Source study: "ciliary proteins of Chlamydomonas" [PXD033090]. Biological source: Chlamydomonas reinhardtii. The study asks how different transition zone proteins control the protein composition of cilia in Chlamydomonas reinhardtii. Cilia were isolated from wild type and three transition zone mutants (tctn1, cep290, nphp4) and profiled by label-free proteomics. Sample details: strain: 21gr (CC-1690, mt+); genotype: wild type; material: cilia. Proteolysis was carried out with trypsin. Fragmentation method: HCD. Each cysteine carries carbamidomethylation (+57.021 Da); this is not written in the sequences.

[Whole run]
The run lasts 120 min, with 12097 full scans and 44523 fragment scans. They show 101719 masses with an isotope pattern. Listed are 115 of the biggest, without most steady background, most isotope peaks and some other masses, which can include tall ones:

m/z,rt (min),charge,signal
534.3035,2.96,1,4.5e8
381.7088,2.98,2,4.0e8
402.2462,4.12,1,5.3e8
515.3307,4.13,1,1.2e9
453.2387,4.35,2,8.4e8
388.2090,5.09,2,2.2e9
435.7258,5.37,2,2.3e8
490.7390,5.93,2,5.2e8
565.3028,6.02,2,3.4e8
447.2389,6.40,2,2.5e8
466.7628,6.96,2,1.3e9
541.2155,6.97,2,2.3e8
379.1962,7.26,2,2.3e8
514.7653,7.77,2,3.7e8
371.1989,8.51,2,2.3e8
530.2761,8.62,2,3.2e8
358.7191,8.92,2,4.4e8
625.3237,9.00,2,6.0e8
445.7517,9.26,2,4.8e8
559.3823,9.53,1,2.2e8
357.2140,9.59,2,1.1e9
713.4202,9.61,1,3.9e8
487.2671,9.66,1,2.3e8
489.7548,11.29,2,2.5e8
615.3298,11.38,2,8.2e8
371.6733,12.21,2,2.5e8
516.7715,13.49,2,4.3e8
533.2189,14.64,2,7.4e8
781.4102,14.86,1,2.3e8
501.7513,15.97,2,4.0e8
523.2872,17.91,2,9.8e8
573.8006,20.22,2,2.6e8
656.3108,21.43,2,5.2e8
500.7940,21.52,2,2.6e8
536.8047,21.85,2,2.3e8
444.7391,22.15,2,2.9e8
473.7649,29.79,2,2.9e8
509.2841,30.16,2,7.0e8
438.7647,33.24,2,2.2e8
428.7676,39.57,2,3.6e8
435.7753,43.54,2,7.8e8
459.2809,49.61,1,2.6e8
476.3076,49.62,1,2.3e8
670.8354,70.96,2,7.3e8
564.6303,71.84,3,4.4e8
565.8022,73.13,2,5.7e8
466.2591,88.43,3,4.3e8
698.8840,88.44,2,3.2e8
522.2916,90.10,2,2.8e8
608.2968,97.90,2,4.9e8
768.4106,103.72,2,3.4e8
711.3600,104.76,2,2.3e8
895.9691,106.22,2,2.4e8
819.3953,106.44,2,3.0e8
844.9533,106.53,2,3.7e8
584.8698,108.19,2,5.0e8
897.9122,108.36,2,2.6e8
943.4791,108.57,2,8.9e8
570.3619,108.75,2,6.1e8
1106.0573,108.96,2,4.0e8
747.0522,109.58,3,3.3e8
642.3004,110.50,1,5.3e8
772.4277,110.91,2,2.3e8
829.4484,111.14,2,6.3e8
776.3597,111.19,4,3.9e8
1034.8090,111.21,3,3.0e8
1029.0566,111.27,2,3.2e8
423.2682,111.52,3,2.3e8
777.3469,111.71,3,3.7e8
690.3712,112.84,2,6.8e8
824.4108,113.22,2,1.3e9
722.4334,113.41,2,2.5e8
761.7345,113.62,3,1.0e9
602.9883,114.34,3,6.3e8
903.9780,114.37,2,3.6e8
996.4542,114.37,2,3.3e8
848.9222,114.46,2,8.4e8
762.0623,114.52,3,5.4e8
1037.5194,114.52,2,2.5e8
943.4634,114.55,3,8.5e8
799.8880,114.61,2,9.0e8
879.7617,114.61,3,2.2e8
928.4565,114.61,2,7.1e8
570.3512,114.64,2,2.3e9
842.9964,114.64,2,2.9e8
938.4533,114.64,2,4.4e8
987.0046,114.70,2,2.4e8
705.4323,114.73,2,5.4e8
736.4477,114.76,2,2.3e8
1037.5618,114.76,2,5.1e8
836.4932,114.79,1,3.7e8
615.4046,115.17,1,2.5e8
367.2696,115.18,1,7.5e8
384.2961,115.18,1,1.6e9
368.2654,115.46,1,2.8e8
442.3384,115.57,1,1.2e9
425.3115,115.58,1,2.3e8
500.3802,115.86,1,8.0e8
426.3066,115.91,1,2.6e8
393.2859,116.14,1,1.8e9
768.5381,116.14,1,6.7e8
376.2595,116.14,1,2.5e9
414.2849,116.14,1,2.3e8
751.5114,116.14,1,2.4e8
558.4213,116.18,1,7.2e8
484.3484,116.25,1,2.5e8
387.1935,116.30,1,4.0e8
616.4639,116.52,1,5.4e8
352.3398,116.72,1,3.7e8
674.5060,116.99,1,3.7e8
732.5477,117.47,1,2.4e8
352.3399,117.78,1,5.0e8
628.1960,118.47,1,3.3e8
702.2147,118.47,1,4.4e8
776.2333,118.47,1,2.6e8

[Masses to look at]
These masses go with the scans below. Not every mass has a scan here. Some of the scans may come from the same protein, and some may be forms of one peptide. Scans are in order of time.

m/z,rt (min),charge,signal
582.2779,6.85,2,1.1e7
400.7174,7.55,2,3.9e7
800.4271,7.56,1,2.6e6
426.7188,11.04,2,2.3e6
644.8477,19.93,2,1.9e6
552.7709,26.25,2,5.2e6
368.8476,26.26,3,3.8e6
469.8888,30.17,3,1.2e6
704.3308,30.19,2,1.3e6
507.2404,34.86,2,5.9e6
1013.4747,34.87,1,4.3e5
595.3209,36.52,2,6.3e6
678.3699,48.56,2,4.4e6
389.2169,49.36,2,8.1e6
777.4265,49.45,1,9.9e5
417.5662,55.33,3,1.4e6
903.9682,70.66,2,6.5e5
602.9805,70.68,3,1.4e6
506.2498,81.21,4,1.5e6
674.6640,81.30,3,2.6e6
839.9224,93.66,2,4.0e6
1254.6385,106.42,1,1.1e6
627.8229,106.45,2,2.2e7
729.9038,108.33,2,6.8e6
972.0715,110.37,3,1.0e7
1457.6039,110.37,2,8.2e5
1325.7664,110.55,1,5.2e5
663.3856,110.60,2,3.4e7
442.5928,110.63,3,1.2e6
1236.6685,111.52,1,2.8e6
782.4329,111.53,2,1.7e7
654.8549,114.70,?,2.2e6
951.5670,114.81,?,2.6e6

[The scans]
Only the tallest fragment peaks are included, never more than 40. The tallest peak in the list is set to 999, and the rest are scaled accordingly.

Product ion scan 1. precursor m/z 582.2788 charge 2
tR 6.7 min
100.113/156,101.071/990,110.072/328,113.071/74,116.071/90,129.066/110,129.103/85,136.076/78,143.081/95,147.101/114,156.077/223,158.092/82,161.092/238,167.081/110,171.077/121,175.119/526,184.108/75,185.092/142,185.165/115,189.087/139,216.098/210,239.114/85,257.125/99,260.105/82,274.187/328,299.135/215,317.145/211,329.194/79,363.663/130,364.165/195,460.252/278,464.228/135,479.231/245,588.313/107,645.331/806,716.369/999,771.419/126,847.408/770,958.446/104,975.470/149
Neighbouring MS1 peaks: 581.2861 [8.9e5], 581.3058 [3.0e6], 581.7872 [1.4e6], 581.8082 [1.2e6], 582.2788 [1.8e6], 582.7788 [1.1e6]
First choice: TSQMAGQGEVR, probability 99%
From: Uncharacterized protein (CHLRE_02g145850v5, A8J0X0)
Peak assignments:
100.113/156 <?>,101.071/990 <imm Q>,110.072/328 <?>,113.071/74 <?>,116.071/90 <?>,129.066/110 <AG internal>,129.103/85 <?>,136.076/78 <?>,143.081/95 <?>,147.101/114 <?>,156.077/223 <?>,158.092/82 <y_1-NH3>,161.092/238 <a_2>,167.081/110 <?>,171.077/121 <b_2-H2O>,175.119/526 <y_1>,184.108/75 <?>,185.092/142 <?>,185.165/115 <?>,189.087/139 <b_2>,216.098/210 <SQ internal>,239.114/85 <?>,257.125/99 <AGQ internal>,260.105/82 <QM internal>,274.187/328 <y_2>,299.135/215 <b_3-H2O>,317.145/211 <b_3>,329.194/79 <?>,363.663/130 <?>,364.165/195 <?>,460.252/278 <y_4>,464.228/135 <?>,479.231/245 <y_9-H2O^2+>,588.313/107 <y_5>,645.331/806 <y_6>,716.369/999 <y_7>,771.419/126 <?>,847.408/770 <y_8>,958.446/104 <y_9-NH3>,975.470/149 <y_9>

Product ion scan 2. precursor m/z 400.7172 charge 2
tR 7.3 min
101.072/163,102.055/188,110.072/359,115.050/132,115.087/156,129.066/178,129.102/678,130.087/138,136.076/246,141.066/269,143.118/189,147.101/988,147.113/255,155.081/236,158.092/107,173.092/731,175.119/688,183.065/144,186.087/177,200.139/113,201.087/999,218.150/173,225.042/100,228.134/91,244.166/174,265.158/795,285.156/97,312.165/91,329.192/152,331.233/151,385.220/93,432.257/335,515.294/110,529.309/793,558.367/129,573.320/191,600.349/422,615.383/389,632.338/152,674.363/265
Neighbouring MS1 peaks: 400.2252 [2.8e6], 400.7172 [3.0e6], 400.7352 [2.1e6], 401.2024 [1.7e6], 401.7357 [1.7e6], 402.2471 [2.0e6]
First choice: AEAPGSLR, probability 99%
From: Nucleoside diphosphate kinase (CHLRE_12g558700v5, A8JGW5)
Peak assignments:
101.072/163 <?>,102.055/188 <imm E>,110.072/359 <?>,115.050/132 <?>,115.087/156 <?>,129.066/178 <?>,129.102/678 <?>,130.087/138 <?>,136.076/246 <?>,141.066/269 <?>,143.118/189 <?>,147.101/988 <?>,147.113/255 <?>,155.081/236 <PG internal>,158.092/107 <y_1-NH3>,173.092/731 <a_2>,175.119/688 <y_1>,183.065/144 <?>,186.087/177 <?>,200.139/113 <?>,201.087/999 <b_2>,218.150/173 <?>,225.042/100 <?>,228.134/91 <?>,244.166/174 <?>,265.158/795 <y_5^2+>,285.156/97 <?>,312.165/91 <?>,329.192/152 <?>,331.233/151 <?>,385.220/93 <?>,432.257/335 <y_4>,515.294/110 <?>,529.309/793 <y_5>,558.367/129 <?>,573.320/191 <?>,600.349/422 <y_6>,615.383/389 <?>,632.338/152 <?>,674.363/265 <?>

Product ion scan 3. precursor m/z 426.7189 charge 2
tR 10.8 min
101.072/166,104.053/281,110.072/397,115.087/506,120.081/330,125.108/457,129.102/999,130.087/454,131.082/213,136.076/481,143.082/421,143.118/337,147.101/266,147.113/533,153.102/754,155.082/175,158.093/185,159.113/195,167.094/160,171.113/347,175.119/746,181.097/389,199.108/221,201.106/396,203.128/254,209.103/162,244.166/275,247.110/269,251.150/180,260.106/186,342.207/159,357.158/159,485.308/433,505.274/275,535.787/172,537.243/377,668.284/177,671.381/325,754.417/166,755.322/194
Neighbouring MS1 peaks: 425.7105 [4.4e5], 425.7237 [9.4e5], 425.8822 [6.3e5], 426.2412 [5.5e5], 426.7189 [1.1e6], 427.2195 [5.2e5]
First choice: none found

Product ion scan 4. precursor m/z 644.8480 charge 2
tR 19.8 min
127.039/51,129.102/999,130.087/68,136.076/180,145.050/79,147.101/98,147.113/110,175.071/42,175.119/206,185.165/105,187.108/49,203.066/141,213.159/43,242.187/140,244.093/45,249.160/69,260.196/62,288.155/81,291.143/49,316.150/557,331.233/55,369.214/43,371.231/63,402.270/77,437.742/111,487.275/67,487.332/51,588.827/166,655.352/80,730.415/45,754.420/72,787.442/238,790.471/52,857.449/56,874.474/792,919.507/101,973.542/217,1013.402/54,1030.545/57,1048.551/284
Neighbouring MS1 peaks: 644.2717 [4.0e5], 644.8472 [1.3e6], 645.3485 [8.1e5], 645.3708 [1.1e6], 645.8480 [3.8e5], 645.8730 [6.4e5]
First choice: SDLVSGNEALKR, probability 99%
From: Uncharacterized protein (CHLRE_02g145850v5, A8J0X0)
Peak assignments:
127.039/51 <?>,129.102/999 <?>,130.087/68 <?>,136.076/180 <?>,145.050/79 <?>,147.101/98 <?>,147.113/110 <?>,175.071/42 <a_2>,175.119/206 <y_1>,185.165/105 <LV-CO internal>,187.108/49 <VS internal>,203.066/141 <b_2>,213.159/43 <LV internal>,242.187/140 <?>,244.093/45 <NE internal>,249.160/69 <?>,260.196/62 <?>,288.155/81 <a_3>,291.143/49 <?>,316.150/557 <b_3>,331.233/55 <?>,369.214/43 <?>,371.231/63 <?>,402.270/77 <?>,437.742/111 <y_8^2+>,487.275/67 <y_9^2+>,487.332/51 <y_4>,588.827/166 <?>,655.352/80 <?>,730.415/45 <y_6>,754.420/72 <?>,787.442/238 <y_7>,790.471/52 <?>,857.449/56 <y_8-NH3>,874.474/792 <y_8>,919.507/101 <?>,973.542/217 <y_9>,1013.402/54 <?>,1030.545/57 <?>,1048.551/284 <?>
Another precursor seems to contribute: LKEESTTVAALK (2+), giving y_1 147.113, b_2 242.187, y_2 260.196, y_3 331.233, b_3 371.231, y_4 402.270, y_8 790.471, y_9 919.507, b_10 1030.545, y_10 1048.551

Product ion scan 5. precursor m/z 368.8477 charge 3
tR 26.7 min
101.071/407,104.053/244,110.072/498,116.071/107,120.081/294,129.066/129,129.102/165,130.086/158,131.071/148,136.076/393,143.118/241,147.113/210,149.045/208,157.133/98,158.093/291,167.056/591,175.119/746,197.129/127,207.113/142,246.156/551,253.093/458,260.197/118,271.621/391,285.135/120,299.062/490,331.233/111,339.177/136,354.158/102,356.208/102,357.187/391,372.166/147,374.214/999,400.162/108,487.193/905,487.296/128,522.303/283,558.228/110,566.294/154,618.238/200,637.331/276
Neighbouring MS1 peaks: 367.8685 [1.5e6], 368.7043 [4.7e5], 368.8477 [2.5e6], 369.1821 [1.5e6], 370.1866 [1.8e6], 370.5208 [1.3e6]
First choice: SFHDMIQAR, probability 99%
From: Uncharacterized protein (CHLRE_02g145850v5, A8J0X0)
Peak assignments:
101.071/407 <imm Q>,104.053/244 <imm M>,110.072/498 <imm H>,116.071/107 <?>,120.081/294 <imm F>,129.066/129 <?>,129.102/165 <?>,130.086/158 <?>,131.071/148 <?>,136.076/393 <?>,143.118/241 <?>,147.113/210 <?>,149.045/208 <?>,157.133/98 <?>,158.093/291 <y_1-NH3>,167.056/591 <?>,175.119/746 <y_1>,197.129/127 <?>,207.113/142 <a_2>,246.156/551 <y_2>,253.093/458 <HD internal>,260.197/118 <?>,271.621/391 <?>,285.135/120 <FH internal>,299.062/490 <?>,331.233/111 <?>,339.177/136 <?>,354.158/102 <b_3-H2O>,356.208/102 <?>,357.187/391 <y_3-NH3>,372.166/147 <b_3>,374.214/999 <y_3>,400.162/108 <FHD internal>,487.193/905 <b_4>,487.296/128 <y_4>,522.303/283 <?>,558.228/110 <?>,566.294/154 <?>,618.238/200 <b_5>,637.331/276 <?>

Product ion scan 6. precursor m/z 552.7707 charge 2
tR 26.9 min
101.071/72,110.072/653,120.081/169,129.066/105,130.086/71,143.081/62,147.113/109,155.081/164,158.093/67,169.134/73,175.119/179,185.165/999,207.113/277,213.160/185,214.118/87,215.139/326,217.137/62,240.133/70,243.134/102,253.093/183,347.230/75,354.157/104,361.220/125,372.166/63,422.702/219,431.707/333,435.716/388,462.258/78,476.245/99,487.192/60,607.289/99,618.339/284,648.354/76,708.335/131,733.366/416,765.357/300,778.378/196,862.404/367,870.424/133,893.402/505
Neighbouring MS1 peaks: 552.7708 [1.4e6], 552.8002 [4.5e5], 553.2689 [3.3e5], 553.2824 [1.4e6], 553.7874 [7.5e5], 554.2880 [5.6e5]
Same neutral mass as scan 5, in a different charge state and at about the same time. Shared peaks include scan 5's b_3, b_4 and y_1.
First choice: SFHDMIQAR, probability 90%
From: Uncharacterized protein (CHLRE_02g145850v5, A8J0X0)
Peak assignments:
101.071/72 <imm Q>,110.072/653 <imm H>,120.081/169 <imm F>,129.066/105 <?>,130.086/71 <?>,143.081/62 <?>,147.113/109 <?>,155.081/164 <?>,158.093/67 <y_1-NH3>,169.134/73 <?>,175.119/179 <y_1>,185.165/999 <?>,207.113/277 <a_2>,213.160/185 <?>,214.118/87 <?>,215.139/326 <?>,217.137/62 <?>,240.133/70 <?>,243.134/102 <?>,253.093/183 <?>,347.230/75 <?>,354.157/104 <b_3-H2O>,361.220/125 <?>,372.166/63 <b_3>,422.702/219 <?>,431.707/333 <?>,435.716/388 <y_7^2+>,462.258/78 <?>,476.245/99 <?>,487.192/60 <b_4>,607.289/99 <?>,618.339/284 <y_5>,648.354/76 <?>,708.335/131 <?>,733.366/416 <y_6>,765.357/300 <?>,778.378/196 <?>,862.404/367 <?>,870.424/133 <y_7>,893.402/505 <?>

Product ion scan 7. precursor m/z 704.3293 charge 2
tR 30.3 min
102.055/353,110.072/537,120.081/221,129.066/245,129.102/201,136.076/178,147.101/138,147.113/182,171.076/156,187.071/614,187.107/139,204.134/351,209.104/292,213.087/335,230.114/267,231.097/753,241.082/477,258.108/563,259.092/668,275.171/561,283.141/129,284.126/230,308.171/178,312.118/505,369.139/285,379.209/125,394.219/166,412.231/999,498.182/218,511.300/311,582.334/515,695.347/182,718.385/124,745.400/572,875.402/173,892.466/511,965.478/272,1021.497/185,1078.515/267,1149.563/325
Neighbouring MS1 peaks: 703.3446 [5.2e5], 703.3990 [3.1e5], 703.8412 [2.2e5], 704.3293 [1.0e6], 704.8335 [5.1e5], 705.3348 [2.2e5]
First choice: EEAGEFYAVHAGK, probability 99%
From: Nucleoside diphosphate kinase (CHLRE_12g558700v5, A8JGW5)
Peak assignments:
102.055/353 <a_1>,110.072/537 <imm H>,120.081/221 <imm F>,129.066/245 <AG internal>,129.102/201 <y_1-H2O>,136.076/178 <imm Y>,147.101/138 <?>,147.113/182 <y_1>,171.076/156 <?>,187.071/614 <GE internal>,187.107/139 <y_2-NH3>,204.134/351 <y_2>,209.104/292 <HA internal>,213.087/335 <?>,230.114/267 <?>,231.097/753 <a_2>,241.082/477 <b_2-H2O>,258.108/563 <EAG internal>,259.092/668 <b_2>,275.171/561 <y_3>,283.141/129 <?>,284.126/230 <?>,308.171/178 <AVH internal>,312.118/505 <b_3-H2O>,369.139/285 <b_4-H2O>,379.209/125 <AVHA internal>,394.219/166 <y_4-H2O>,412.231/999 <y_4>,498.182/218 <b_5-H2O>,511.300/311 <y_5>,582.334/515 <y_6>,695.347/182 <?>,718.385/124 <?>,745.400/572 <y_7>,875.402/173 <?>,892.466/511 <y_8>,965.478/272 <?>,1021.497/185 <y_9>,1078.515/267 <?>,1149.563/325 <y_11>

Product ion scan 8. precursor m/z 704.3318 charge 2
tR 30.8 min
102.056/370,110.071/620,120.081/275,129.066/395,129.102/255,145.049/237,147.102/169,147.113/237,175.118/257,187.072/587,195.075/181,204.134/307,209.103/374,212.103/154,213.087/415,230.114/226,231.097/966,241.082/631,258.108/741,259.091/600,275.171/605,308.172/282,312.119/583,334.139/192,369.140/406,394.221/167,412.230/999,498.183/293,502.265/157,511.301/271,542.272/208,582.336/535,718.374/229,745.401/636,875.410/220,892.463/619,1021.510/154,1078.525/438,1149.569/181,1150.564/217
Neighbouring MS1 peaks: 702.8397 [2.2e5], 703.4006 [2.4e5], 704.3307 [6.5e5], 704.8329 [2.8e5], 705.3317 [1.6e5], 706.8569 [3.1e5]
The same precursor as scan 7. Recurring here: scan 7's y_3, y_4, y_5, y_6, y_7, y_8, y_9 and y_11.
First choice: EEAGEFYAVHAGK, probability 99%
From: Nucleoside diphosphate kinase (CHLRE_12g558700v5, A8JGW5)
Peak assignments:
102.056/370 <a_1>,110.071/620 <imm H>,120.081/275 <imm F>,129.066/395 <AG internal>,129.102/255 <y_1-H2O>,145.049/237 <?>,147.102/169 <?>,147.113/237 <y_1>,175.118/257 <?>,187.072/587 <GE internal>,195.075/181 <?>,204.134/307 <y_2>,209.103/374 <HA internal>,212.103/154 <?>,213.087/415 <?>,230.114/226 <?>,231.097/966 <a_2>,241.082/631 <b_2-H2O>,258.108/741 <EAG internal>,259.091/600 <b_2>,275.171/605 <y_3>,308.172/282 <AVH internal>,312.119/583 <b_3-H2O>,334.139/192 <GEF internal>,369.140/406 <b_4-H2O>,394.221/167 <y_4-H2O>,412.230/999 <y_4>,498.183/293 <b_5-H2O>,502.265/157 <?>,511.301/271 <y_5>,542.272/208 <?>,582.336/535 <y_6>,718.374/229 <?>,745.401/636 <y_7>,875.410/220 <?>,892.463/619 <y_8>,1021.510/154 <y_9>,1078.525/438 <y_10>,1149.569/181 <y_11>,1150.564/217 <y_11 13C>

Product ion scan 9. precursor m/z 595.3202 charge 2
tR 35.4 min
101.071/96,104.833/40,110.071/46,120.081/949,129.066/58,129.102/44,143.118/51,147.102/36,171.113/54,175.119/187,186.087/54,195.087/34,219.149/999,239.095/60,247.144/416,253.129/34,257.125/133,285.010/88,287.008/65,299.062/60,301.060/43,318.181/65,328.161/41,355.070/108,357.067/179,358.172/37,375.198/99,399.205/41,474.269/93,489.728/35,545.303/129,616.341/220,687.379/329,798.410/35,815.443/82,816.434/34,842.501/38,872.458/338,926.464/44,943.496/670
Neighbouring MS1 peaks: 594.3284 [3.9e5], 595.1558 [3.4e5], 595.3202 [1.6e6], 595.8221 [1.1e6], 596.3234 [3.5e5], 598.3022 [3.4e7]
First choice: FVAGQAAAVAER, probability 99%
From: Uncharacterized protein (CHLRE_02g145850v5, A8J0X0)
Peak assignments:
101.071/96 <imm Q>,104.833/40 <?>,110.071/46 <?>,120.081/949 <imm F>,129.066/58 <AG internal>,129.102/44 <?>,143.118/51 <VA-CO internal>,147.102/36 <?>,171.113/54 <VA internal>,175.119/187 <y_1>,186.087/54 <GQ internal>,195.087/34 <?>,219.149/999 <a_2>,239.095/60 <?>,247.144/416 <b_2>,253.129/34 <?>,257.125/133 <AGQ internal>,285.010/88 <?>,287.008/65 <?>,299.062/60 <?>,301.060/43 <?>,318.181/65 <b_3>,328.161/41 <AGQA internal>,355.070/108 <?>,357.067/179 <?>,358.172/37 <y_3-NH3>,375.198/99 <b_4>,399.205/41 <?>,474.269/93 <y_4>,489.728/35 <?>,545.303/129 <y_5>,616.341/220 <y_6>,687.379/329 <y_7>,798.410/35 <b_9-NH3>,815.443/82 <b_9>,816.434/34 <?>,842.501/38 <?>,872.458/338 <y_9>,926.464/44 <y_10-NH3>,943.496/670 <y_10>

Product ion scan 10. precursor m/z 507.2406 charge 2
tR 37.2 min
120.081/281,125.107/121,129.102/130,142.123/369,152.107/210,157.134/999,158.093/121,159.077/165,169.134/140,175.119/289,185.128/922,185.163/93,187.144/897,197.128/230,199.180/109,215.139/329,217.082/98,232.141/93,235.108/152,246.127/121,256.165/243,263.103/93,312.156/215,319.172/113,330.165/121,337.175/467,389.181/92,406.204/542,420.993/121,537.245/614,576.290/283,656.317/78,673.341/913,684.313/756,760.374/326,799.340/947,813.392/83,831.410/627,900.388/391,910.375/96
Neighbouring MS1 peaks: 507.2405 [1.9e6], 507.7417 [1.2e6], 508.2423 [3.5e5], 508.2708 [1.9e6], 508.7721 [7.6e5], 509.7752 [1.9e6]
First choice: LTDFMSSGR, probability 99%
From: Nucleoside diphosphate kinase (CHLRE_12g558700v5, A8JGW5)
Peak assignments:
120.081/281 <imm F>,125.107/121 <?>,129.102/130 <?>,142.123/369 <?>,152.107/210 <?>,157.134/999 <?>,158.093/121 <y_1-NH3>,159.077/165 <?>,169.134/140 <?>,175.119/289 <y_1>,185.128/922 <?>,185.163/93 <?>,187.144/897 <a_2>,197.128/230 <b_2-H2O>,199.180/109 <?>,215.139/329 <b_2>,217.082/98 <TD internal>,232.141/93 <y_2>,235.108/152 <DF-CO internal>,246.127/121 <?>,256.165/243 <?>,263.103/93 <DF internal>,312.156/215 <b_3-H2O>,319.172/113 <y_3>,330.165/121 <b_3>,337.175/467 <?>,389.181/92 <y_4-NH3>,406.204/542 <y_4>,420.993/121 <?>,537.245/614 <y_5>,576.290/283 <?>,656.317/78 <?>,673.341/913 <?>,684.313/756 <y_6>,760.374/326 <?>,799.340/947 <y_7>,813.392/83 <?>,831.410/627 <?>,900.388/391 <y_8>,910.375/96 <?>

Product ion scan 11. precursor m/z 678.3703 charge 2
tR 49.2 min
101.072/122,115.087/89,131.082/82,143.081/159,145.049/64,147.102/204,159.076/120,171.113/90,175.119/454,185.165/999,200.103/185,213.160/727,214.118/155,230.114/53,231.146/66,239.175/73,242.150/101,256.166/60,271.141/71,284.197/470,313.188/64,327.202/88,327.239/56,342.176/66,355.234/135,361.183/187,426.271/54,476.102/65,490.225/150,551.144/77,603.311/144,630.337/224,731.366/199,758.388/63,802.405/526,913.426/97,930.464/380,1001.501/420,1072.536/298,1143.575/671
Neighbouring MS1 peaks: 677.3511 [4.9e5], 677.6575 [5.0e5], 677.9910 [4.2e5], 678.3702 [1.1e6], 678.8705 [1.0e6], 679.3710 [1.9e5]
First choice: LVAAAQAQLEADR, probability 99%
From: Uncharacterized protein (CHLRE_02g145850v5, A8J0X0)
Peak assignments:
101.072/122 <imm Q>,115.087/89 <AA-CO internal>,131.082/82 <?>,143.081/159 <AA internal>,145.049/64 <?>,147.102/204 <?>,159.076/120 <?>,171.113/90 <VA internal>,175.119/454 <y_1>,185.165/999 <a_2>,200.103/185 <AQ internal>,213.160/727 <b_2>,214.118/155 <AAA internal>,230.114/53 <?>,231.146/66 <?>,239.175/73 <?>,242.150/101 <QL internal>,256.166/60 <?>,271.141/71 <AAQ internal>,284.197/470 <b_3>,313.188/64 <AQL internal>,327.202/88 <?>,327.239/56 <a_4>,342.176/66 <AAAQ internal>,355.234/135 <b_4>,361.183/187 <y_3>,426.271/54 <b_5>,476.102/65 <?>,490.225/150 <y_4>,551.144/77 <?>,603.311/144 <y_5>,630.337/224 <?>,731.366/199 <y_6>,758.388/63 <?>,802.405/526 <y_7>,913.426/97 <?>,930.464/380 <y_8>,1001.501/420 <y_9>,1072.536/298 <y_10>,1143.575/671 <y_11>

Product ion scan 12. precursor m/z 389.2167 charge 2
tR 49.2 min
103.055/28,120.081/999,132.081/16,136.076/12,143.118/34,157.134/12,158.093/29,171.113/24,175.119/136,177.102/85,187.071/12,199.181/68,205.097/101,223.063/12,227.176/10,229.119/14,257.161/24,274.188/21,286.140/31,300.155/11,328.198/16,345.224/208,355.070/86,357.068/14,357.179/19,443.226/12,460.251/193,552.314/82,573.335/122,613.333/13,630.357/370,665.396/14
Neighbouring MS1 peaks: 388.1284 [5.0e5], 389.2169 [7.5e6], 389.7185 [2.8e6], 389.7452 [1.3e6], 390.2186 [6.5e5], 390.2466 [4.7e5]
First choice: FGLDAVR, probability 99%
From: Nucleoside diphosphate kinase (CHLRE_12g558700v5, A8JGW5)
Peak assignments:
103.055/28 <?>,120.081/999 <imm F>,132.081/16 <?>,136.076/12 <?>,143.118/34 <GL-CO internal>,157.134/12 <?>,158.093/29 <y_1-NH3>,171.113/24 <GL internal>,175.119/136 <y_1>,177.102/85 <a_2>,187.071/12 <DA internal>,199.181/68 <?>,205.097/101 <b_2>,223.063/12 <?>,227.176/10 <?>,229.119/14 <LD internal>,257.161/24 <y_2-NH3>,274.188/21 <y_2>,286.140/31 <GLD internal>,300.155/11 <LDA internal>,328.198/16 <y_3-NH3>,345.224/208 <y_3>,355.070/86 <?>,357.068/14 <?>,357.179/19 <GLDA internal>,443.226/12 <y_4-NH3>,460.251/193 <y_4>,552.314/82 <?>,573.335/122 <y_5>,613.333/13 <y_6-NH3>,630.357/370 <y_6>,665.396/14 <?>

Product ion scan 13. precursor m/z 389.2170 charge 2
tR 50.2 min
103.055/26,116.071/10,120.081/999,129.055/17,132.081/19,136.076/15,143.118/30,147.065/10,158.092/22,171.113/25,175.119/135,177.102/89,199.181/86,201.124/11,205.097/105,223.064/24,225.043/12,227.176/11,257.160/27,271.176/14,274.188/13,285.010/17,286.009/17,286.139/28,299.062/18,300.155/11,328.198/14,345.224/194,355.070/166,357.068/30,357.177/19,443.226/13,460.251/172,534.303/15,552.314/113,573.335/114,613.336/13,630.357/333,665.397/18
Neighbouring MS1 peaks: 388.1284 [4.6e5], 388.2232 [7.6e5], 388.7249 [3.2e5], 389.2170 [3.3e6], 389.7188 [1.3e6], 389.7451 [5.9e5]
Same precursor as scan 12. The peaks in common include that scan's b_2, y_1, y_2, y_3, y_4, y_5 and y_6.
First choice: FGLDAVR, probability 99%
From: Nucleoside diphosphate kinase (CHLRE_12g558700v5, A8JGW5)
Peak assignments:
103.055/26 <?>,116.071/10 <?>,120.081/999 <imm F>,129.055/17 <?>,132.081/19 <?>,136.076/15 <?>,143.118/30 <GL-CO internal>,147.065/10 <?>,158.092/22 <y_1-NH3>,171.113/25 <GL internal>,175.119/135 <y_1>,177.102/89 <a_2>,199.181/86 <?>,201.124/11 <?>,205.097/105 <b_2>,223.064/24 <?>,225.043/12 <?>,227.176/11 <?>,257.160/27 <y_2-NH3>,271.176/14 <?>,274.188/13 <y_2>,285.010/17 <?>,286.009/17 <?>,286.139/28 <GLD internal>,299.062/18 <?>,300.155/11 <LDA internal>,328.198/14 <y_3-NH3>,345.224/194 <y_3>,355.070/166 <?>,357.068/30 <?>,357.177/19 <GLDA internal>,443.226/13 <y_4-NH3>,460.251/172 <y_4>,534.303/15 <?>,552.314/113 <?>,573.335/114 <y_5>,613.336/13 <y_6-NH3>,630.357/333 <y_6>,665.397/18 <?>

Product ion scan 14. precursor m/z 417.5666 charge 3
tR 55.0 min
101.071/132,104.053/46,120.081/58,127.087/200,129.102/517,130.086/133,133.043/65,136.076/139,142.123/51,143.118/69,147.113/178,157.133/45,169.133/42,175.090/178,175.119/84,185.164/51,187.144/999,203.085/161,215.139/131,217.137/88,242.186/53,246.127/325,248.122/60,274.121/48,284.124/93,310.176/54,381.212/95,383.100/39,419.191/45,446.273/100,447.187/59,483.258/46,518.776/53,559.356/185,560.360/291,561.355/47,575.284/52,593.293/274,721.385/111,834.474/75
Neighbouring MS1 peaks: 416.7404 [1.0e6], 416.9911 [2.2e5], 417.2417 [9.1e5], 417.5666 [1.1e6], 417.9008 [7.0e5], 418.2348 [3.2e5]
First choice: TLAMIKPDAYK, probability 99%
From: Nucleoside diphosphate kinase (CHLRE_12g558700v5, A8JGW5)
Peak assignments:
101.071/132 <?>,104.053/46 <imm M>,120.081/58 <?>,127.087/200 <?>,129.102/517 <y_1-H2O>,130.086/133 <y_1-NH3>,133.043/65 <?>,136.076/139 <imm Y>,142.123/51 <?>,143.118/69 <?>,147.113/178 <y_1>,157.133/45 <?>,169.133/42 <?>,175.090/178 <AM-CO internal>,175.119/84 <?>,185.164/51 <?>,187.144/999 <a_2>,203.085/161 <AM internal>,215.139/131 <b_2>,217.137/88 <?>,242.186/53 <IK internal>,246.127/325 <?>,248.122/60 <?>,274.121/48 <?>,284.124/93 <PDA internal>,310.176/54 <y_2>,381.212/95 <y_3>,383.100/39 <?>,419.191/45 <?>,446.273/100 <?>,447.187/59 <PDAY internal>,483.258/46 <y_8^2+>,518.776/53 <y_9^2+>,559.356/185 <?>,560.360/291 <?>,561.355/47 <?>,575.284/52 <y_5-H2O>,593.293/274 <y_5>,721.385/111 <y_6>,834.474/75 <y_7>

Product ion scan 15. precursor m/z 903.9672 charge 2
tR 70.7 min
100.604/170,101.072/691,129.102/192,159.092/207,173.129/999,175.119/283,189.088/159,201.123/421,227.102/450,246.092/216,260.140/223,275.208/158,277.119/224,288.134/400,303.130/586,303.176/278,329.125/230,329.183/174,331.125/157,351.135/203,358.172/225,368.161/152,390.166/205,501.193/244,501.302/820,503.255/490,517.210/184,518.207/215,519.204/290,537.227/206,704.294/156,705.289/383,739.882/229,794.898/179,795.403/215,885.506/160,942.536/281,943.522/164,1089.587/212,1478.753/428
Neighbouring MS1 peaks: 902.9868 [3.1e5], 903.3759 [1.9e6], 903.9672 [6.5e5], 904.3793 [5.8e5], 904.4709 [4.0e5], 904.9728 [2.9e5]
First choice: SIQPEYFGPSTVPEKK, probability 90%
From: Uncharacterized protein (CHLRE_02g145850v5, A8J0X0)
Peak assignments:
100.604/170 <?>,101.072/691 <imm Q>,129.102/192 <y_1-H2O>,159.092/207 <?>,173.129/999 <a_2>,175.119/283 <?>,189.088/159 <?>,201.123/421 <b_2>,227.102/450 <?>,246.092/216 <?>,260.140/223 <?>,275.208/158 <y_2>,277.119/224 <?>,288.134/400 <?>,303.130/586 <?>,303.176/278 <?>,329.125/230 <?>,329.183/174 <b_3>,331.125/157 <?>,351.135/203 <?>,358.172/225 <?>,368.161/152 <YFG internal>,390.166/205 <PEY internal>,501.193/244 <?>,501.302/820 <y_4>,503.255/490 <?>,517.210/184 <?>,518.207/215 <?>,519.204/290 <?>,537.227/206 <?>,704.294/156 <?>,705.289/383 <?>,739.882/229 <y_13^2+>,794.898/179 <y_14-H2O^2+>,795.403/215 <y_14-NH3^2+>,885.506/160 <y_8>,942.536/281 <y_9>,943.522/164 <?>,1089.587/212 <y_10>,1478.753/428 <y_13>

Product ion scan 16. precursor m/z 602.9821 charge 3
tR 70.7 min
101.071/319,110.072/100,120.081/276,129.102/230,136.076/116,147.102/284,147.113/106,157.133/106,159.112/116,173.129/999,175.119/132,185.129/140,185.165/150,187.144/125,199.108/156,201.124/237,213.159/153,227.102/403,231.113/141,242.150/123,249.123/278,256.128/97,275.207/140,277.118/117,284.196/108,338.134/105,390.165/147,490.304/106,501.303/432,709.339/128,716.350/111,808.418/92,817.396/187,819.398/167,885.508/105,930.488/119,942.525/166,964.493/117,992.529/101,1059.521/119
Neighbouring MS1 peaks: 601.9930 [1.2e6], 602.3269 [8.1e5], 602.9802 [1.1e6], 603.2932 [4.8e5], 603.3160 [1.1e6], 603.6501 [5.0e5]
Same neutral mass as scan 15, in a different charge state and at about the same time. The peaks in common include scan 15's b_2, y_2, y_4, y_8 and y_9.
First choice: SIQPEYFGPSTVPEKK, probability 90%
From: Uncharacterized protein (CHLRE_02g145850v5, A8J0X0)
Peak assignments:
101.071/319 <imm Q>,110.072/100 <?>,120.081/276 <imm F>,129.102/230 <y_1-H2O>,136.076/116 <imm Y>,147.102/284 <?>,147.113/106 <y_1>,157.133/106 <?>,159.112/116 <?>,173.129/999 <a_2>,175.119/132 <?>,185.129/140 <?>,185.165/150 <?>,187.144/125 <?>,199.108/156 <?>,201.124/237 <b_2>,213.159/153 <?>,227.102/403 <?>,231.113/141 <?>,242.150/123 <y_4-H2O^2+>,249.123/278 <?>,256.128/97 <?>,275.207/140 <y_2>,277.118/117 <?>,284.196/108 <?>,338.134/105 <?>,390.165/147 <PEY internal>,490.304/106 <?>,501.303/432 <y_4>,709.339/128 <?>,716.350/111 <?>,808.418/92 <?>,817.396/187 <?>,819.398/167 <?>,885.508/105 <y_8>,930.488/119 <?>,942.525/166 <y_9>,964.493/117 <?>,992.529/101 <?>,1059.521/119 <?>

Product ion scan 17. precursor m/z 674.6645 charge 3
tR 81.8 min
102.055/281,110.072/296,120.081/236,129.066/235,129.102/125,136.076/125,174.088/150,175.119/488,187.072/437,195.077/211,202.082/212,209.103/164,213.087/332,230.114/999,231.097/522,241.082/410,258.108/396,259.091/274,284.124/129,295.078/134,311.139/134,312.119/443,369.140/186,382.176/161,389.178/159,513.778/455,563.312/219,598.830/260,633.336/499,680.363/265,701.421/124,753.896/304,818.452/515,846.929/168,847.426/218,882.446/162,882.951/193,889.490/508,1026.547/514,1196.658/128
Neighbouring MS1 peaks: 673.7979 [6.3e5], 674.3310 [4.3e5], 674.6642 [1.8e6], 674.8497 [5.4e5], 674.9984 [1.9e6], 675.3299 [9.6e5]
Compared with scan 8, this peptide measures about 614.32 Da heavier. The peaks in common include scan 8's b_2. Moved by the same mass: scan 8's y_2 to 818.452 (y_7 here), y_3 to 889.490 (y_8 here), y_4 to 1026.547 (y_9 here), y_6 to 1196.658 (y_11 here).
First choice: EEAGEFYAVHAGKPFVDR, probability 99%
From: Nucleoside diphosphate kinase (CHLRE_12g558700v5, A8JGW5)
Peak assignments:
102.055/281 <a_1>,110.072/296 <imm H>,120.081/236 <imm F>,129.066/235 <AG internal>,129.102/125 <?>,136.076/125 <imm Y>,174.088/150 <?>,175.119/488 <y_1>,187.072/437 <GE internal>,195.077/211 <?>,202.082/212 <?>,209.103/164 <HA internal>,213.087/332 <?>,230.114/999 <?>,231.097/522 <a_2>,241.082/410 <b_2-H2O>,258.108/396 <EAG internal>,259.091/274 <b_2>,284.124/129 <?>,295.078/134 <?>,311.139/134 <FY internal>,312.119/443 <b_3-H2O>,369.140/186 <b_4-H2O>,382.176/161 <FYA internal>,389.178/159 <?>,513.778/455 <y_9^2+>,563.312/219 <y_10^2+>,598.830/260 <y_11^2+>,633.336/499 <y_5>,680.363/265 <y_12^2+>,701.421/124 <?>,753.896/304 <y_13^2+>,818.452/515 <y_7>,846.929/168 <y_15^2+>,847.426/218 <y_15^2+ 13C>,882.446/162 <y_16^2+>,882.951/193 <y_16^2+ 13C>,889.490/508 <y_8>,1026.547/514 <y_9>,1196.658/128 <y_11>

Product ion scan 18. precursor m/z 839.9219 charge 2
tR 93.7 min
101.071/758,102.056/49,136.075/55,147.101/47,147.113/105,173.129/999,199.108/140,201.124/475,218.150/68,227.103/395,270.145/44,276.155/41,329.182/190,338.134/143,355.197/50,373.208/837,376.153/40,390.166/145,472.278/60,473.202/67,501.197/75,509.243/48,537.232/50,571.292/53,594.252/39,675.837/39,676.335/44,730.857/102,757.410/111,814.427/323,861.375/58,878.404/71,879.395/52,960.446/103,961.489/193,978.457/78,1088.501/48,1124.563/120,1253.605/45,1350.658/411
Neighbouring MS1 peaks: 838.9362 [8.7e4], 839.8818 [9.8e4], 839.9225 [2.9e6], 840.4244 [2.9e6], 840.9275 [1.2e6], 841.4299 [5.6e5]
Relative to scan 15, the neutral mass is about 128.09 Da lighter. Recurring here: scan 15's b_2 and b_3. Shifted by that mass: scan 15's y_2 to 147.113 (y_1 here), y_4 to 373.208 (y_3 here), y_8 to 757.410 (y_7 here), y_9 to 814.427 (y_8 here), y_13 to 1350.658 (y_12 here).
First choice: SIQPEYFGPSTVPEK, probability 99%
From: Uncharacterized protein (CHLRE_02g145850v5, A8J0X0)
Peak assignments:
101.071/758 <imm Q>,102.056/49 <imm E>,136.075/55 <imm Y>,147.101/47 <?>,147.113/105 <y_1>,173.129/999 <a_2>,199.108/140 <PE-CO internal>,201.124/475 <b_2>,218.150/68 <?>,227.103/395 <PE internal>,270.145/44 <?>,276.155/41 <y_2>,329.182/190 <b_3>,338.134/143 <?>,355.197/50 <y_3-H2O>,373.208/837 <y_3>,376.153/40 <?>,390.166/145 <PEY internal>,472.278/60 <y_4>,473.202/67 <?>,501.197/75 <?>,509.243/48 <?>,537.232/50 <PEYF internal>,571.292/53 <?>,594.252/39 <PEYFG internal>,675.837/39 <y_12^2+>,676.335/44 <y_12^2+ 13C>,730.857/102 <y_13-H2O^2+>,757.410/111 <y_7>,814.427/323 <y_8>,861.375/58 <?>,878.404/71 <?>,879.395/52 <?>,960.446/103 <?>,961.489/193 <?>,978.457/78 <?>,1088.501/48 <b_10-H2O>,1124.563/120 <y_10>,1253.605/45 <y_11>,1350.658/411 <y_12>

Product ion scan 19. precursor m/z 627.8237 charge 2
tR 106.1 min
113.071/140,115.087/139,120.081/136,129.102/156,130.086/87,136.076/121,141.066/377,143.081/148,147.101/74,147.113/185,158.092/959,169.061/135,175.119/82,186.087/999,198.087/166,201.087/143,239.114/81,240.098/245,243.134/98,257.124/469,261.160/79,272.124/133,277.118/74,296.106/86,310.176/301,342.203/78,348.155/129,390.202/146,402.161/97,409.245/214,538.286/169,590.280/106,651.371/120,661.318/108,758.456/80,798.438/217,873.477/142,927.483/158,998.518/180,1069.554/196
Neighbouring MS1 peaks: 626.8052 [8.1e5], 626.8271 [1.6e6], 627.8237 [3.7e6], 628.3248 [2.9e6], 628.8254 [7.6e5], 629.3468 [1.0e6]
First choice: NAAAEFLEVYK, probability 99%
From: Nucleoside diphosphate kinase (CHLRE_12g558700v5, A8JGW5)
Peak assignments:
113.071/140 <?>,115.087/139 <AA-CO internal>,120.081/136 <imm F>,129.102/156 <y_1-H2O>,130.086/87 <y_1-NH3>,136.076/121 <imm Y>,141.066/377 <?>,143.081/148 <AA internal>,147.101/74 <?>,147.113/185 <y_1>,158.092/959 <a_2>,169.061/135 <b_2-NH3>,175.119/82 <?>,186.087/999 <b_2>,198.087/166 <?>,201.087/143 <AE internal>,239.114/81 <b_3-H2O>,240.098/245 <b_3-NH3>,243.134/98 <LE internal>,257.124/469 <b_3>,261.160/79 <FL internal>,272.124/133 <AAE internal>,277.118/74 <EF internal>,296.106/86 <?>,310.176/301 <y_2>,342.203/78 <LEV internal>,348.155/129 <AEF internal>,390.202/146 <EFL internal>,402.161/97 <?>,409.245/214 <y_3>,538.286/169 <y_4>,590.280/106 <?>,651.371/120 <y_5>,661.318/108 <?>,758.456/80 <?>,798.438/217 <y_6>,873.477/142 <?>,927.483/158 <y_7>,998.518/180 <y_8>,1069.554/196 <y_9>

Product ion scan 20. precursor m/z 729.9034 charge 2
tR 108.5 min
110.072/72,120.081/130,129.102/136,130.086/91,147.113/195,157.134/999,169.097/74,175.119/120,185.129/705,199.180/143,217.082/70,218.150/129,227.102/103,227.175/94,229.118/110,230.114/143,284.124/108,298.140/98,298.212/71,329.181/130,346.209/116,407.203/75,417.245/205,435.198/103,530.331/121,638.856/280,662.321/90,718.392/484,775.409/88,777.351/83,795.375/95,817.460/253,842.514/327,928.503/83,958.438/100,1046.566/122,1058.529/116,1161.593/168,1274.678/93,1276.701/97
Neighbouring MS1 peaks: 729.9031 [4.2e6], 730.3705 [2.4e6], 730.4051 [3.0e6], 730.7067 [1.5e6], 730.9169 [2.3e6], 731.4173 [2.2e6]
First choice: AILDTQVGMLAQAK, probability 99%
From: Uncharacterized protein (CHLRE_02g145850v5, A8J0X0)
Peak assignments:
110.072/72 <?>,120.081/130 <?>,129.102/136 <y_1-H2O>,130.086/91 <y_1-NH3>,147.113/195 <y_1>,157.134/999 <a_2>,169.097/74 <?>,175.119/120 <?>,185.129/705 <b_2>,199.180/143 <IL-CO internal>,217.082/70 <DT internal>,218.150/129 <y_2>,227.102/103 <?>,227.175/94 <IL internal>,229.118/110 <LD internal>,230.114/143 <TQ internal>,284.124/108 <?>,298.140/98 <?>,298.212/71 <b_3>,329.181/130 <y_3-NH3>,346.209/116 <y_3>,407.203/75 <?>,417.245/205 <y_4>,435.198/103 <?>,530.331/121 <y_5>,638.856/280 <?>,662.321/90 <?>,718.392/484 <y_7>,775.409/88 <?>,777.351/83 <?>,795.375/95 <?>,817.460/253 <y_8>,842.514/327 <?>,928.503/83 <?>,958.438/100 <?>,1046.566/122 <y_10>,1058.529/116 <?>,1161.593/168 <y_11>,1274.678/93 <y_12>,1276.701/97 <?>

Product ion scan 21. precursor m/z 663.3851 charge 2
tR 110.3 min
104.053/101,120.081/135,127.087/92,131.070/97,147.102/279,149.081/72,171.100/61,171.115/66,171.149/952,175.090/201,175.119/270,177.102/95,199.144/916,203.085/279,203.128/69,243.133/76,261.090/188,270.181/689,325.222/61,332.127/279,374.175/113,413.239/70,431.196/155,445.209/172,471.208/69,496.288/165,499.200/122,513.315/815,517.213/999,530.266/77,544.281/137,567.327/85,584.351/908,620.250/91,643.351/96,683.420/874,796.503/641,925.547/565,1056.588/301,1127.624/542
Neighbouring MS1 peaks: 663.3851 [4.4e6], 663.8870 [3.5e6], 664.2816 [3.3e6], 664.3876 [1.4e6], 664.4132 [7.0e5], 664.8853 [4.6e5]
First choice: VVAMELVAPGAIR, probability 99%
From: Nucleoside diphosphate kinase (CHLRE_12g558700v5, A8JGW5)
Peak assignments:
104.053/101 <imm M>,120.081/135 <?>,127.087/92 <?>,131.070/97 <?>,147.102/279 <?>,149.081/72 <?>,171.100/61 <?>,171.115/66 <?>,171.149/952 <a_2>,175.090/201 <AM-CO internal>,175.119/270 <y_1>,177.102/95 <?>,199.144/916 <b_2>,203.085/279 <AM internal>,203.128/69 <?>,243.133/76 <EL internal>,261.090/188 <ME internal>,270.181/689 <b_3>,325.222/61 <?>,332.127/279 <AME internal>,374.175/113 <MEL internal>,413.239/70 <ELVA internal>,431.196/155 <VAME internal>,445.209/172 <AMEL internal>,471.208/69 <?>,496.288/165 <y_5-NH3>,499.200/122 <?>,513.315/815 <y_5>,517.213/999 <?>,530.266/77 <b_5>,544.281/137 <?>,567.327/85 <y_6-NH3>,584.351/908 <y_6>,620.250/91 <?>,643.351/96 <b_6>,683.420/874 <y_7>,796.503/641 <y_8>,925.547/565 <y_9>,1056.588/301 <y_10>,1127.624/542 <y_11>

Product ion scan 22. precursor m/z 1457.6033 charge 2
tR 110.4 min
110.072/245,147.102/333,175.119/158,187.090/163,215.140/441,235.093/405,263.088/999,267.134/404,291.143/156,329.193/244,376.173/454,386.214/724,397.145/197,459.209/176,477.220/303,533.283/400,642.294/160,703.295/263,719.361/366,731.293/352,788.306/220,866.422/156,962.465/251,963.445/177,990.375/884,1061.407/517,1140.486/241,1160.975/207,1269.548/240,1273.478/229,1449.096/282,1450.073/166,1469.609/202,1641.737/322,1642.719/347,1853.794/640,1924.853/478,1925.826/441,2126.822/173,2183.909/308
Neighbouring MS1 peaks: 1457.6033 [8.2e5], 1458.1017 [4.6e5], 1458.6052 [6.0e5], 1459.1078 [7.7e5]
First choice: TFNACHGSDAPDTAAEECNFWFGPGR, probability 99%
From: Nucleoside diphosphate kinase (CHLRE_12g558700v5, A8JGW5)
Peak assignments:
110.072/245 <imm H>,147.102/333 <?>,175.119/158 <y_1>,187.090/163 <?>,215.140/441 <?>,235.093/405 <?>,263.088/999 <?>,267.134/404 <?>,291.143/156 <?>,329.193/244 <y_3>,376.173/454 <?>,386.214/724 <y_4>,397.145/197 <HGSD internal>,459.209/176 <?>,477.220/303 <?>,533.283/400 <y_5>,642.294/160 <?>,703.295/263 <a_6>,719.361/366 <y_6>,731.293/352 <b_6>,788.306/220 <b_7>,866.422/156 <y_7>,962.465/251 <?>,963.445/177 <y_8-NH3>,990.375/884 <b_9>,1061.407/517 <b_10>,1140.486/241 <y_9>,1160.975/207 <y_21^2+>,1269.548/240 <y_10>,1273.478/229 <b_12>,1449.096/282 <precursor-NH3^2+>,1450.073/166 <?>,1469.609/202 <y_12>,1641.737/322 <y_14>,1642.719/347 <?>,1853.794/640 <y_16>,1924.853/478 <y_17>,1925.826/441 <?>,2126.822/173 <?>,2183.909/308 <y_20>

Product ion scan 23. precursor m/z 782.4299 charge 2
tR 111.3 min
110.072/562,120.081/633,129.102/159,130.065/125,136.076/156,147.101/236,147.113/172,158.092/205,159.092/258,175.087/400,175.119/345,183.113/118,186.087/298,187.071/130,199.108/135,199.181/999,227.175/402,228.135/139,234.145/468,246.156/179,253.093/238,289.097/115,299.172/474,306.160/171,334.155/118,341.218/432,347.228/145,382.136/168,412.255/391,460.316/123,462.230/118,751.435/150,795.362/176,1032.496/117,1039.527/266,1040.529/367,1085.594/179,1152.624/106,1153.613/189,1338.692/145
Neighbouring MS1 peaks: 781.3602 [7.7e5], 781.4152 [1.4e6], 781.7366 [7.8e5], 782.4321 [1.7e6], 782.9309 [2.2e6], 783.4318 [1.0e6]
First choice: IINAICQSGFLISK, probability 99%
From: Nucleoside diphosphate kinase (CHLRE_12g558700v5, A8JGW5)
Peak assignments:
110.072/562 <?>,120.081/633 <imm F>,129.102/159 <y_1-H2O>,130.065/125 <?>,136.076/156 <?>,147.101/236 <?>,147.113/172 <y_1>,158.092/205 <NA-CO internal>,159.092/258 <?>,175.087/400 <?>,175.119/345 <?>,183.113/118 <?>,186.087/298 <NA internal>,187.071/130 <?>,199.108/135 <?>,199.181/999 <a_2>,227.175/402 <b_2>,228.135/139 <IN internal>,234.145/468 <y_2>,246.156/179 <?>,253.093/238 <?>,289.097/115 <CQ internal>,299.172/474 <INA internal>,306.160/171 <?>,334.155/118 <?>,341.218/432 <b_3>,347.228/145 <y_3>,382.136/168 <?>,412.255/391 <b_4>,460.316/123 <y_4>,462.230/118 <?>,751.435/150 <y_7>,795.362/176 <?>,1032.496/117 <?>,1039.527/266 <y_9>,1040.529/367 <?>,1085.594/179 <?>,1152.624/106 <?>,1153.613/189 <?>,1338.692/145 <?>

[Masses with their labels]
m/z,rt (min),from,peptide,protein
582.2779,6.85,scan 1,TSQMAGQGEVR,Uncharacterized protein (A8J0X0)
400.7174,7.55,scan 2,AEAPGSLR,Nucleoside diphosphate kinase (A8JGW5)
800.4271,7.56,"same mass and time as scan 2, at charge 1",AEAPGSLR,Nucleoside diphosphate kinase (A8JGW5)
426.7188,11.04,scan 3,unlabelled,-
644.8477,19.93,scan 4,SDLVSGNEALKR,Uncharacterized protein (A8J0X0)
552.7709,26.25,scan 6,SFHDMIQAR,Uncharacterized protein (A8J0X0)
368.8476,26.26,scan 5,SFHDMIQAR,Uncharacterized protein (A8J0X0)
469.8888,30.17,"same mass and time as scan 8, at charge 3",EEAGEFYAVHAGK,Nucleoside diphosphate kinase (A8JGW5)
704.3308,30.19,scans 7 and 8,EEAGEFYAVHAGK,Nucleoside diphosphate kinase (A8JGW5)
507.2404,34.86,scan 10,LTDFMSSGR,Nucleoside diphosphate kinase (A8JGW5)
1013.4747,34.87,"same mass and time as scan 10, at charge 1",LTDFMSSGR,Nucleoside diphosphate kinase (A8JGW5)
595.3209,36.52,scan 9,FVAGQAAAVAER,Uncharacterized protein (A8J0X0)
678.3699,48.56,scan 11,LVAAAQAQLEADR,Uncharacterized protein (A8J0X0)
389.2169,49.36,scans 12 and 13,FGLDAVR,Nucleoside diphosphate kinase (A8JGW5)
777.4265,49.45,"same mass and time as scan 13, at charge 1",FGLDAVR,Nucleoside diphosphate kinase (A8JGW5)
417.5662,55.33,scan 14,TLAMIKPDAYK,Nucleoside diphosphate kinase (A8JGW5)
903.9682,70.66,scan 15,SIQPEYFGPSTVPEKK,Uncharacterized protein (A8J0X0)
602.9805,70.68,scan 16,SIQPEYFGPSTVPEKK,Uncharacterized protein (A8J0X0)
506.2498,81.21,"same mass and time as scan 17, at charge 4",EEAGEFYAVHAGKPFVDR,Nucleoside diphosphate kinase (A8JGW5)
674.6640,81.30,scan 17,EEAGEFYAVHAGKPFVDR,Nucleoside diphosphate kinase (A8JGW5)
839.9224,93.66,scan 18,SIQPEYFGPSTVPEK,Uncharacterized protein (A8J0X0)
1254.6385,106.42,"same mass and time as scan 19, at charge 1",NAAAEFLEVYK,Nucleoside diphosphate kinase (A8JGW5)
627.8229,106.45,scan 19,NAAAEFLEVYK,Nucleoside diphosphate kinase (A8JGW5)
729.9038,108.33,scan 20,AILDTQVGMLAQAK,Uncharacterized protein (A8J0X0)
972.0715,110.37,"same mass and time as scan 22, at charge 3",TFNACHGSDAPDTAAEECNFWFGPGR,Nucleoside diphosphate kinase (A8JGW5)
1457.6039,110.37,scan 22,TFNACHGSDAPDTAAEECNFWFGPGR,Nucleoside diphosphate kinase (A8JGW5)
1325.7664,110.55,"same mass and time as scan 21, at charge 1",VVAMELVAPGAIR,Nucleoside diphosphate kinase (A8JGW5)
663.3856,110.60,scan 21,VVAMELVAPGAIR,Nucleoside diphosphate kinase (A8JGW5)
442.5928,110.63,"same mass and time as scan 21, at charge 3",VVAMELVAPGAIR,Nucleoside diphosphate kinase (A8JGW5)
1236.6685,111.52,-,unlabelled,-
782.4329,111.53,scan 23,IINAICQSGFLISK,Nucleoside diphosphate kinase (A8JGW5)
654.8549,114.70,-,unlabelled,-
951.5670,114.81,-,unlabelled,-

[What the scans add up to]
- Scans 1, 4, 5, 6, 9, 11, 15, 16, 18 and 20: 8 peptides of Uncharacterized protein (CHLRE_02g145850v5, A8J0X0). These scans cover residues 41-56, 84-94, 153-166, 234-246, 309-317, 367-378 and 426-437 of its 475 residues.
- Scans 2, 7, 8, 10, 12, 13, 14, 17, 19, 21, 22 and 23: 10 peptides of Nucleoside diphosphate kinase (CHLRE_12g558700v5, A8JGW5). These scans cover residues 94-104, 109-122, 131-170, 186-193, 201-226, 276-286 and 347-353 of its 380 residues.